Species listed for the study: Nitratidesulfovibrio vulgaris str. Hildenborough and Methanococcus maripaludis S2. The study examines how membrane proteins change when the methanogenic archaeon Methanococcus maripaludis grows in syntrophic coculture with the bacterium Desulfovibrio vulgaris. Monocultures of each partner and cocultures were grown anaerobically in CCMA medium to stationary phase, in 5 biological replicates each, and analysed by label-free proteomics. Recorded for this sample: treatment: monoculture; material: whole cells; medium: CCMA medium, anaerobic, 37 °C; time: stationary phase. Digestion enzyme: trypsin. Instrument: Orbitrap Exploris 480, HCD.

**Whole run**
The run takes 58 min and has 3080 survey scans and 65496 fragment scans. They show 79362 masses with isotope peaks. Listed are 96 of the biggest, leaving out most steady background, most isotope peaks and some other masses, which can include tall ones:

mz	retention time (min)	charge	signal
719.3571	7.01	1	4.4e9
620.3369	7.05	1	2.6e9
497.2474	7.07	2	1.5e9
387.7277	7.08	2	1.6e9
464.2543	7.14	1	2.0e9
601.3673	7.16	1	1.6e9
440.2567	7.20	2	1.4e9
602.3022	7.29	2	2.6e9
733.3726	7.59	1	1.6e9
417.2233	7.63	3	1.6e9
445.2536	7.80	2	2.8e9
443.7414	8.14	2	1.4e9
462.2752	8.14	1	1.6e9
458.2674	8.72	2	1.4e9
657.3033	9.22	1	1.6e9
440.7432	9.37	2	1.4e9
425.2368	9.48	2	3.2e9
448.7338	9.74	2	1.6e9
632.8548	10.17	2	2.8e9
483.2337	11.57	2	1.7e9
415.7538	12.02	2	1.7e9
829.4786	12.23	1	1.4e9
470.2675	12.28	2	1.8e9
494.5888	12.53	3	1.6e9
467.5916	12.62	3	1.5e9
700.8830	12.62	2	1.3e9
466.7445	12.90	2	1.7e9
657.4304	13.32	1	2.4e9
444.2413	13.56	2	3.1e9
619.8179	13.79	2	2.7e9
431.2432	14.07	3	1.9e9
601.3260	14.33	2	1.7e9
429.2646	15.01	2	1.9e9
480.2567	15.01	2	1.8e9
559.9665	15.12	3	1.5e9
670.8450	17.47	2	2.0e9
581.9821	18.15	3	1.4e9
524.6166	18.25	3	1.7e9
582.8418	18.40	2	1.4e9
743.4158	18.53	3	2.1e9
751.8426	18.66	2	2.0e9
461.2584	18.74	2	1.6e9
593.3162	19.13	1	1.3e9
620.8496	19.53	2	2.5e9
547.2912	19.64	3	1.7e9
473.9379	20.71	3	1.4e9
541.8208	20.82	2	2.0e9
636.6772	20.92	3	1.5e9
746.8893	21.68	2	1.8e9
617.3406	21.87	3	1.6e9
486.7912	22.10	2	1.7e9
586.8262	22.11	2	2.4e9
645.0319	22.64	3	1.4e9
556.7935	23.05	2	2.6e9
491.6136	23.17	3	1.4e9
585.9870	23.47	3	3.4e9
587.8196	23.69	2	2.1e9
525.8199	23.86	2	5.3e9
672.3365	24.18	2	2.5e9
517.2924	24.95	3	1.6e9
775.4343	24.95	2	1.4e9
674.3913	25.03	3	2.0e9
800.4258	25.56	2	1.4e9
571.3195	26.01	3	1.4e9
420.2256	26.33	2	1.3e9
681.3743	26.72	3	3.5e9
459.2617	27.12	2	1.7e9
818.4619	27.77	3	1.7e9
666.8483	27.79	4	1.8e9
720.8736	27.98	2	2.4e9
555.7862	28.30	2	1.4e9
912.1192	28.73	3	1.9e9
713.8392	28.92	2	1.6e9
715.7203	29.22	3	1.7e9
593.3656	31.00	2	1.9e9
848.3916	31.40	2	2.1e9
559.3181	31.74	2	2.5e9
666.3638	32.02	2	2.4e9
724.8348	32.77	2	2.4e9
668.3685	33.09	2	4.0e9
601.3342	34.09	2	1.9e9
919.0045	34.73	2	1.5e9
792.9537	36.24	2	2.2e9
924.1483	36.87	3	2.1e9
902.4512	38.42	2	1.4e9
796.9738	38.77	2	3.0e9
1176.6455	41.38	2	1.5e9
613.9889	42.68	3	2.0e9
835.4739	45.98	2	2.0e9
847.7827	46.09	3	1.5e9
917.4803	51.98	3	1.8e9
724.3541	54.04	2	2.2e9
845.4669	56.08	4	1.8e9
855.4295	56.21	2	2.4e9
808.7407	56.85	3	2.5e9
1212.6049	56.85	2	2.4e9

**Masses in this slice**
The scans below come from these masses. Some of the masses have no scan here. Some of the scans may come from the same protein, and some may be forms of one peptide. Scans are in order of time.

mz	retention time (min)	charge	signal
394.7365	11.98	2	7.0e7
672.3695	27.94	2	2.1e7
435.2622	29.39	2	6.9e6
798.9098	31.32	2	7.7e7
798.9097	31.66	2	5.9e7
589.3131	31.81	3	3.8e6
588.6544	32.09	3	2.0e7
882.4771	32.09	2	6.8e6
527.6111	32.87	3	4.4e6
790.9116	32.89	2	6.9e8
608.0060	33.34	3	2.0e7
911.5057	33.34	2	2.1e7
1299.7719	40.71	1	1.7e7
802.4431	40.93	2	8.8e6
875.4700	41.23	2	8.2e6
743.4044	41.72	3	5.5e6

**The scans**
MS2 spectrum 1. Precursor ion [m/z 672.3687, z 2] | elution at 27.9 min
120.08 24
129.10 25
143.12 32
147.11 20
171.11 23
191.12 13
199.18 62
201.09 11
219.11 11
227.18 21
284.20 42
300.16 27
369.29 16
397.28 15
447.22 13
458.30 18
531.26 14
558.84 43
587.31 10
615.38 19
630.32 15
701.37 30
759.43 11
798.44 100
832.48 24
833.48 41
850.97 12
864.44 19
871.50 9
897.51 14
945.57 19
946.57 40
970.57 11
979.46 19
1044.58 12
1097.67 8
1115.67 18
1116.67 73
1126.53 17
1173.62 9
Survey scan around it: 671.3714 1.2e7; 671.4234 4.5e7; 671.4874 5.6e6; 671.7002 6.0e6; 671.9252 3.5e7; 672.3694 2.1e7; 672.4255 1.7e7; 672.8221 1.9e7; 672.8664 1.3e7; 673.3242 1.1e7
Match: GIEFVPNEPITK - 99%
Protein: 5,10-methylenetetrahydromethanopterin reductase (mer, Q6M159)
Annotated peaks: 798.44 [y7], 143.12 [a2], 300.16 [b3], 129.10 [y1-H2O], 120.08 [Imm-F], 171.11 [b2], 147.11 [y1], 458.30 [y4], 897.51 [y8], 447.22 [b4], 1044.58 [y9], 587.31 [y10++], 1173.62 [y10]

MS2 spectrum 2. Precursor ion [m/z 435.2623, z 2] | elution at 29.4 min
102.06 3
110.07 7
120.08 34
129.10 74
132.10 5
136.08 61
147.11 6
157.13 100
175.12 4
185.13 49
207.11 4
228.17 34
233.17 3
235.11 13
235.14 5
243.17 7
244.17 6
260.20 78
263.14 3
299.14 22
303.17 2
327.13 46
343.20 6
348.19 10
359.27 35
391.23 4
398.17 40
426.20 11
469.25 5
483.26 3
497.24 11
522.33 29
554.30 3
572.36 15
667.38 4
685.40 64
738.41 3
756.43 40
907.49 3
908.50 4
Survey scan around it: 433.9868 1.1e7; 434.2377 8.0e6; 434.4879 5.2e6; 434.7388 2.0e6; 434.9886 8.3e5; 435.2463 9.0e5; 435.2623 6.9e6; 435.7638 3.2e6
Match: LAYYVKL - 99%
Protein: 5,10-methylenetetrahydromethanopterin reductase (mer, Q6M159)
Annotated peaks: 157.13 [a2], 260.20 [y2], 685.40 [y5], 136.08 [Imm-Y], 185.13 [b2], 327.13 [int(YY)], 398.17 [int(AYY)], 756.43 [y6], 359.27 [y3], 228.17 [int(VK)], 522.33 [y4], 299.14 [int(YY-CO)], 235.11 [int(AY)], 426.20 [int(YYV)], 497.24 [int(AYYV)], 348.19 [b3], 243.17 [y2-NH3], 343.20 [y5++], 132.10 [y1], 235.14 [int(YV-CO)], 207.11 [int(AY-CO)], 391.23 [int(YVK)], 738.41 [b6], 554.30 [int(YYVK)], 263.14 [int(YV)]

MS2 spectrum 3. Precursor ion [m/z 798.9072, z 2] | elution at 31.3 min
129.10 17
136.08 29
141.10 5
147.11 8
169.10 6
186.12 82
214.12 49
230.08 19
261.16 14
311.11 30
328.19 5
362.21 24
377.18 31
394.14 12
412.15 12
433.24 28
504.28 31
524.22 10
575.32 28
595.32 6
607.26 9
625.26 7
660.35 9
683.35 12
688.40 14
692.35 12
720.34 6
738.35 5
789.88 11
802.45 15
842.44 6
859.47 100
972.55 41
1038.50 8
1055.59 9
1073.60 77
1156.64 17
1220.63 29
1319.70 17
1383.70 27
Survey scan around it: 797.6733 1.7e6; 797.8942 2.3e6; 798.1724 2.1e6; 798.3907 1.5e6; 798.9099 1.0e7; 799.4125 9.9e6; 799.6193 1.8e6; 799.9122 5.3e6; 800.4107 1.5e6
Match: NVYM(ox)TLGNLAAATNK - 99%
Protein: 5,10-methylenetetrahydromethanopterin reductase (mer, Q6M159)
Annotated peaks: 859.47 [y9], 186.12 [a2], 1073.60 [y11], 214.12 [b2], 972.55 [y10], 377.18 [b3], 504.28 [y5], 311.11 [int(YM(ox))], 136.08 [Imm-Y], 1220.63 [y12], 575.32 [y6], 433.24 [y4], 1383.70 [y13], 362.21 [y3], 1156.64 [y12-CH4SO], 129.10 [y1-H2O], 1319.70 [y13-CH4SO], 802.45 [y8], 688.40 [y7], 261.16 [y2], 692.35 [y13++], 412.15 [int(YM(ox)T)], 683.35 [y13-H2O++], 394.14 [int(YM(ox)T-H2O)], 524.22 [b4], 1055.59 [y11-H2O], 660.35 [y13-CH4SO++], 607.26 [b5-H2O], 147.11 [y1], 625.26 [b5], 720.34 [b6-H2O], 842.44 [y9-NH3], 738.35 [b6]

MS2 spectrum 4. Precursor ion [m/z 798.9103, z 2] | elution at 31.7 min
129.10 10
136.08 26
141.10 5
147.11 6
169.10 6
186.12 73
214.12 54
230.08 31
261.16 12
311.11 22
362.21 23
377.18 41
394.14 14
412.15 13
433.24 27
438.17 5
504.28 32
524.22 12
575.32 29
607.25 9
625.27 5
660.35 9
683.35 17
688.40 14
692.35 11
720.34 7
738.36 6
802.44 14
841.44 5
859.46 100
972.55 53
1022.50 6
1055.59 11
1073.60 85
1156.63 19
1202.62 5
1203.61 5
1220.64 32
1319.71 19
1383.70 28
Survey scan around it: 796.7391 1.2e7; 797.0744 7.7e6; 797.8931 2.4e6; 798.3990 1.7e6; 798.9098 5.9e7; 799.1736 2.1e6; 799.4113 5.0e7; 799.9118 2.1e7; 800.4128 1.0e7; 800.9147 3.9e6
The same precursor as scan 3 and at about the same time. Recurring here: that scan's y7, y8, y9, y10, y11, y12, y13 and y13++.
Match: NVYM(ox)TLGNLAAATNK - 99%
Protein: 5,10-methylenetetrahydromethanopterin reductase (mer, Q6M159)
Annotated peaks: 859.46 [y9], 1073.60 [y11], 186.12 [a2], 214.12 [b2], 972.55 [y10], 377.18 [b3], 504.28 [y5], 1220.64 [y12], 575.32 [y6], 1383.70 [y13], 433.24 [y4], 136.08 [Imm-Y], 362.21 [y3], 311.11 [int(YM(ox))], 1156.63 [y12-CH4SO], 683.35 [y13-H2O++], 802.44 [y8], 688.40 [y7], 394.14 [int(YM(ox)T-H2O)], 412.15 [int(YM(ox)T)], 524.22 [b4], 261.16 [y2], 692.35 [y13++], 1055.59 [y11-H2O], 129.10 [y1-H2O], 607.25 [b5-H2O], 660.35 [y13-CH4SO++], 720.34 [b6-H2O], 147.11 [y1], 1022.50 [b9], 625.27 [b5], 1203.61 [y12-NH3], 1202.62 [y12-H2O]

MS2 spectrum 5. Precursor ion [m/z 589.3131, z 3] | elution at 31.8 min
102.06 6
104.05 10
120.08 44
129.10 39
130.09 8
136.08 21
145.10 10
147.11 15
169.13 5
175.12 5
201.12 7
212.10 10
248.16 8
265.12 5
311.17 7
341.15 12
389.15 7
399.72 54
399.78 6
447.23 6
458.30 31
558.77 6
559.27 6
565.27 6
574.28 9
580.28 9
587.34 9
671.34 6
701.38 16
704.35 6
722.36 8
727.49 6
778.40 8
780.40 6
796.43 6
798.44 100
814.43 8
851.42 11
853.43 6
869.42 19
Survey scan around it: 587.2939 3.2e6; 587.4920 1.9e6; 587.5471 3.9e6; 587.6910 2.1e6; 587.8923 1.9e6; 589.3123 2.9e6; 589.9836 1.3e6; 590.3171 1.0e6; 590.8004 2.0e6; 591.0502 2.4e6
Against scan 1, this peptide measures about 422.19 Da heavier. The peaks in common include that scan's y1, y4 and y7. Moved by the same mass: scan 1's b3 to 722.36 (b6 here), b4 to 869.42 (b7 here).
Match: M(ox)KFGIEFVPNEPITK - 99%
Protein: 5,10-methylenetetrahydromethanopterin reductase (mer, Q6M159)
Annotated peaks: 798.44 [y7], 399.72 [y7++], 120.08 [Imm-F], 129.10 [y1-H2O], 458.30 [y4], 869.42 [b7], 701.38 [y6], 147.11 [y1], 341.15 [int(PNE)], 851.42 [b7-H2O], 212.10 [b3++], 104.05 [Imm-M], 587.34 [y5], 248.16 [y2], 130.09 [y1-NH3], 722.36 [b6], 311.17 [int(VPN)], 102.06 [Imm-E], 704.35 [b6-H2O], 447.23 [int(FGIE)]

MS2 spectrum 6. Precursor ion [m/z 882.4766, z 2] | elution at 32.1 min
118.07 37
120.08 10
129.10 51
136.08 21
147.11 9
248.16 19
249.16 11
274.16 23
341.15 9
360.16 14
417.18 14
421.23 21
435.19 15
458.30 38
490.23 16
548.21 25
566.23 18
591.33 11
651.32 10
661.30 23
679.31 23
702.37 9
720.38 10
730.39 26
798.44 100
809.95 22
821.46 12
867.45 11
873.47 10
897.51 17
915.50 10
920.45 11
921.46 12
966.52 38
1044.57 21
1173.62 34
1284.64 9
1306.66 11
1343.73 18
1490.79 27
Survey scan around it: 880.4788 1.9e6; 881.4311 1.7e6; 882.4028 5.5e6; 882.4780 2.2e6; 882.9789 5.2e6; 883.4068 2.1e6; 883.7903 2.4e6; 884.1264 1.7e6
Compared with scan 5, this peptide measures about 1.98 Da lighter. Shared peaks include scan 5's y1, y2, y4 and y7. Moved by the same mass: that scan's b6 to 720.38, b7 to 867.45.
Match: MK(me)FGIEFVPNEPITK - 80%
Protein: 5,10-methylenetetrahydromethanopterin reductase (mer, Q6M159), if the peptide is right
Annotated peaks: 798.44 [y7], 129.10 [y1-H2O], 966.52 [b8], 458.30 [y4], 1173.62 [y10], 1490.79 [y13], 274.16 [b2], 421.23 [b3], 1044.57 [y9], 248.16 [y2], 1343.73 [y12], 897.51 [y8], 867.45 [b7], 591.33 [b5], 1306.66 [b11], 873.47 [precursor-H2O++], 720.38 [b6], 120.08 [Imm-F], 341.15 [int(PNE)], 147.11 [y1], 702.37 [b6-H2O]

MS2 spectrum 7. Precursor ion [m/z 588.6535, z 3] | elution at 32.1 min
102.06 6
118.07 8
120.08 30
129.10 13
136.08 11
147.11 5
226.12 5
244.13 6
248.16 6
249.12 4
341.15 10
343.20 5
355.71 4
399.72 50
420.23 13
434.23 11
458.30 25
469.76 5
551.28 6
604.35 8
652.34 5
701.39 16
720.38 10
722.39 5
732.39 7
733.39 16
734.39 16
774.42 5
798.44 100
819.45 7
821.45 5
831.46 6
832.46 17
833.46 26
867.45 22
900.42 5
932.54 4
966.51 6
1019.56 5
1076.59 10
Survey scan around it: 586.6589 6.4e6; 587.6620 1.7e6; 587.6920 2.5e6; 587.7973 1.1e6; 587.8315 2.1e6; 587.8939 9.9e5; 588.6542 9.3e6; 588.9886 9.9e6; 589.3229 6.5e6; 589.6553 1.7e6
Relative to scan 5, the neutral mass is about 1.98 Da lighter. Recurring here: that scan's y1, y2, y4, y6, y7 and y7++. Moved by the same mass: that scan's b6 to 720.38, b7 to 867.45.
Match: MK(me)FGIEFVPNEPITK - 60%; alternatively MKFGIE(me)FVPNEPITK - 25%
The fragments leave the site open.
Protein: 5,10-methylenetetrahydromethanopterin reductase (mer, Q6M159)
Annotated peaks (best match): 798.44 [y7], 399.72 [y7++], 120.08 [Imm-F], 458.30 [y4], 867.45 [b7], 701.39 [y6], 129.10 [y1-H2O], 434.23 [b7++], 720.38 [b6], 341.15 [int(PNE)], 966.51 [b8], 102.06 [Imm-E], 248.16 [y2], 551.28 [int(PNEPI)], 147.11 [y1]

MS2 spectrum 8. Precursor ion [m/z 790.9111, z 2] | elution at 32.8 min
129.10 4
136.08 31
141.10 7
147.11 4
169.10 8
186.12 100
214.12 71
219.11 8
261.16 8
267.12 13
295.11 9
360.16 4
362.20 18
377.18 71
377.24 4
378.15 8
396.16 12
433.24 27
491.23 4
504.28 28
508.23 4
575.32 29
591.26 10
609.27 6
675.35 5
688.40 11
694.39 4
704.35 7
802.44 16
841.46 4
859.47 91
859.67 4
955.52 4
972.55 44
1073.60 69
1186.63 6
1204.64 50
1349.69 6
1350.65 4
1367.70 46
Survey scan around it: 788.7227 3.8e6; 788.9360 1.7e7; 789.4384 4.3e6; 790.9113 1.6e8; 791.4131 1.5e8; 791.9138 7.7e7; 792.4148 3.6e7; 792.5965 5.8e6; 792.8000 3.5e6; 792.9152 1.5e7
Against scan 3, this peptide measures about 15.99 Da lighter. Shared peaks include that scan's y4, y5, y6, y7, y8, y9, y10 and y11. Moved by the same mass: that scan's b4 to 508.23, b5 to 609.27, y12 to 1204.64, y13 to 1367.70.
Match: NVYMTLGNLAAATNK - 99%
Protein: 5,10-methylenetetrahydromethanopterin reductase (mer, Q6M159)
Annotated peaks: 186.12 [a2], 859.47 [y9], 214.12 [b2], 377.18 [b3], 1073.60 [y11], 1204.64 [y12], 1367.70 [y13], 972.55 [y10], 136.08 [Imm-Y], 575.32 [y6], 504.28 [y5], 433.24 [y4], 362.20 [y3], 802.44 [y8], 267.12 [int(YM-CO)], 396.16 [int(YMT)], 688.40 [y7], 591.26 [b5-H2O], 295.11 [int(YM)], 378.15 [int(YMT-H2O)], 261.16 [y2], 704.35 [b6-H2O], 1349.69 [y13-H2O], 609.27 [b5], 1186.63 [y12-H2O], 675.35 [y13-H2O++], 147.11 [y1], 129.10 [y1-H2O], 508.23 [b4], 360.16 [b3-NH3], 955.52 [y10-NH3], 841.46 [y9-H2O]

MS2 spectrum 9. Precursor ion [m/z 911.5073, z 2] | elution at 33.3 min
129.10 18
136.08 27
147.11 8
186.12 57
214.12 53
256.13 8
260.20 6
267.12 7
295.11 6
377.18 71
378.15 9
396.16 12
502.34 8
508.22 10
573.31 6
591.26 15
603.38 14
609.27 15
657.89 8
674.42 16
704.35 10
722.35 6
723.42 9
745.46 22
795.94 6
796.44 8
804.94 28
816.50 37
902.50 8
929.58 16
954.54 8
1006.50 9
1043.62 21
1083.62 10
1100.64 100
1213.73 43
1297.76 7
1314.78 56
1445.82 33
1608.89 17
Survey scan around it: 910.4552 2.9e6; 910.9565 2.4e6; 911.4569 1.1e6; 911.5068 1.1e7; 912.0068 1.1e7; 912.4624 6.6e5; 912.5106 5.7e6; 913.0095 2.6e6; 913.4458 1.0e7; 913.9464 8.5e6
Compared with scan 8, this peptide measures about 241.19 Da heavier. Shared peaks include that scan's b2, b3, b4, b5 and y1. Shifted by that mass: scan 8's y2 to 502.34 (y4 here), y3 to 603.38 (y5 here), y4 to 674.42 (y6 here), y5 to 745.46 (y7 here), y6 to 816.50 (y8 here).
Match: NVYMTLGNLAAATNKIK - 99%
Protein: 5,10-methylenetetrahydromethanopterin reductase (mer, Q6M159)
Annotated peaks: 1100.64 [y11], 377.18 [b3], 186.12 [a2], 1314.78 [y13], 214.12 [b2], 1213.73 [y12], 816.50 [y8], 1445.82 [y14], 804.94 [y15++], 136.08 [Imm-Y], 745.46 [y7], 1043.62 [y10], 129.10 [y1-H2O], 1608.89 [y15], 929.58 [y9], 674.42 [y6], 609.27 [b5], 591.26 [b5-H2O], 603.38 [y5], 396.16 [int(YMT)], 704.35 [b6-H2O], 508.22 [b4], 1083.62 [y11-NH3], 1006.50 [b9], 378.15 [int(YMT-H2O)], 723.42 [y14++], 657.89 [y13++], 502.34 [y4], 902.50 [precursor-H2O++], 796.44 [y15-NH3++], 147.11 [y1], 267.12 [int(YM-CO)], 1297.76 [y13-NH3], 295.11 [int(YM)], 795.94 [y15-H2O++], 722.35 [b6], 260.20 [y2]

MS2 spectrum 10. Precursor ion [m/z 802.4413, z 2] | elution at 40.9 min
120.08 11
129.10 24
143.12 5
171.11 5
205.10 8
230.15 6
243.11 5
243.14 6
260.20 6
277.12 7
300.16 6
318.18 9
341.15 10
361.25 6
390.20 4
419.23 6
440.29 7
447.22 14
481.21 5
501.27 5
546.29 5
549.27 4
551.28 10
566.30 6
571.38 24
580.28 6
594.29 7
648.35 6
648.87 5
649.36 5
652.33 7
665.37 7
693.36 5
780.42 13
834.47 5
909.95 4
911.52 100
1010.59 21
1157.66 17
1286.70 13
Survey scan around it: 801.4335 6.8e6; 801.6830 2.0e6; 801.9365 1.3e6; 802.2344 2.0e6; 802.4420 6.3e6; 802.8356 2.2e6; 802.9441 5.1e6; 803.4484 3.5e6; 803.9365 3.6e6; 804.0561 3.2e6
Match: FGIEFVPNEPITKL - 99%
Protein: 5,10-methylenetetrahydromethanopterin reductase (mer, Q6M159)
Annotated peaks: 911.52 [y8], 571.38 [y5], 1010.59 [y9], 1157.66 [y10], 447.22 [b4], 1286.70 [y11], 120.08 [Imm-F], 341.15 [int(PNE)], 551.28 [int(PNEPI)], 318.18 [b3], 205.10 [b2], 594.29 [b5], 440.29 [int(PITK)], 277.12 [int(EF)], 652.33 [int(PNEPIT)], 665.37 [a6], 566.30 [a5], 243.14 [int(IE)], 300.16 [int(GIE)], 230.15 [int(TK)], 419.23 [a4], 361.25 [y3], 260.20 [y2], 143.12 [int(GI-CO)], 171.11 [int(GI)], 693.36 [b6], 390.20 [int(IEF)]

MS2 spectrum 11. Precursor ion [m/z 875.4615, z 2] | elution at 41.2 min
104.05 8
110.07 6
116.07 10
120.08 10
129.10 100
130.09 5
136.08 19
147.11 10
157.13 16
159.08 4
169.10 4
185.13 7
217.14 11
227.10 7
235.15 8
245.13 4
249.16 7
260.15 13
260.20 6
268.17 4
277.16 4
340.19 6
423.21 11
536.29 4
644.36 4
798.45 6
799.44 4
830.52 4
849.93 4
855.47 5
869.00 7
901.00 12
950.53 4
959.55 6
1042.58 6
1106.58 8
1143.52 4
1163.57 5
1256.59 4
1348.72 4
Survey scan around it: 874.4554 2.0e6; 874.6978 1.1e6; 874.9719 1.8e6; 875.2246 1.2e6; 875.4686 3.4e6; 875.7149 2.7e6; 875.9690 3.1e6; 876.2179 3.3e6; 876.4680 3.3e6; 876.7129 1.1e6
Match: MKFGIEFVPNEPITK - 65%; alternatively LMIREM(ox)EETLVELK - 10%
More than one peptide fits the precursor and some of the fragments.
Protein: 5,10-methylenetetrahydromethanopterin reductase (mer, Q6M159), if the peptide is right
Annotated peaks (best match): 129.10 [y1-H2O], 260.15 [b2], 120.08 [Imm-F], 147.11 [y1], 104.05 [Imm-M], 798.45 [y7], 1163.57 [b10], 130.09 [y1-NH3]

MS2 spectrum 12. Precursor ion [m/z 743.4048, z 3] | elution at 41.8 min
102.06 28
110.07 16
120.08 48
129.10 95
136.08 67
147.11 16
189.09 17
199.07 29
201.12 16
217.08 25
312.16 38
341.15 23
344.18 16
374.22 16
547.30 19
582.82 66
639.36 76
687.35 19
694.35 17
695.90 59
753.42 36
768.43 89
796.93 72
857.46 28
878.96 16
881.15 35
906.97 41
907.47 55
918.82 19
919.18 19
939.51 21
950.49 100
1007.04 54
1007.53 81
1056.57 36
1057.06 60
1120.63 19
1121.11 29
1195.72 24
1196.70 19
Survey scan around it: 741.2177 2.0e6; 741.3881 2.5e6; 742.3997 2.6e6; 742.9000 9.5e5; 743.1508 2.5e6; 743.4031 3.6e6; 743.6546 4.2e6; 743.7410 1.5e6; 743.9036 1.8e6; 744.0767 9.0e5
Match: FGIEFVPNEPITKLAYYVK - 60%
Protein: 5,10-methylenetetrahydromethanopterin reductase (mer, Q6M159), if the peptide is right
Annotated peaks: 129.10 [y1-H2O], 768.43 [y13++], 136.08 [Imm-Y], 120.08 [Imm-F], 102.06 [Imm-E], 1195.72 [y10], 147.11 [y1]

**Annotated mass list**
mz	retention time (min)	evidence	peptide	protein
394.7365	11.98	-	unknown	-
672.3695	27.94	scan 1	GIEFVPNEPITK	mer
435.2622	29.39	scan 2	LAYYVKL	mer
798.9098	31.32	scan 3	NVYM(ox)TLGNLAAATNK	mer
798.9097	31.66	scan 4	NVYM(ox)TLGNLAAATNK	mer
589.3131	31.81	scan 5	M(ox)KFGIEFVPNEPITK	mer
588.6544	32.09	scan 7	MK(me)FGIEFVPNEPITK (site uncertain)	mer
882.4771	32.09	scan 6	MK(me)FGIEFVPNEPITK (uncertain)	mer, if the peptide is right
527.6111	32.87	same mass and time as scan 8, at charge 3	NVYMTLGNLAAATNK	mer
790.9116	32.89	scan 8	NVYMTLGNLAAATNK	mer
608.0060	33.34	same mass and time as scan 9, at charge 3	NVYMTLGNLAAATNKIK	mer
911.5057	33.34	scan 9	NVYMTLGNLAAATNKIK	mer
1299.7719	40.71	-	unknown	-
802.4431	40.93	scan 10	FGIEFVPNEPITKL	mer
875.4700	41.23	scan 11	MKFGIEFVPNEPITK (uncertain)	mer, if the peptide is right
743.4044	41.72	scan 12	FGIEFVPNEPITKLAYYVK (uncertain)	mer, if the peptide is right

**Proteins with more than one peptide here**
- Scans 1, 2, 3, 4, 5, 7, 8, 9 and 10: 6 peptides of 5,10-methylenetetrahydromethanopterin reductase (mer, Q6M159). These scans cover residues 1-22 and 41-57 of its 320 residues. Scans 6, 11 and 12 may belong here too.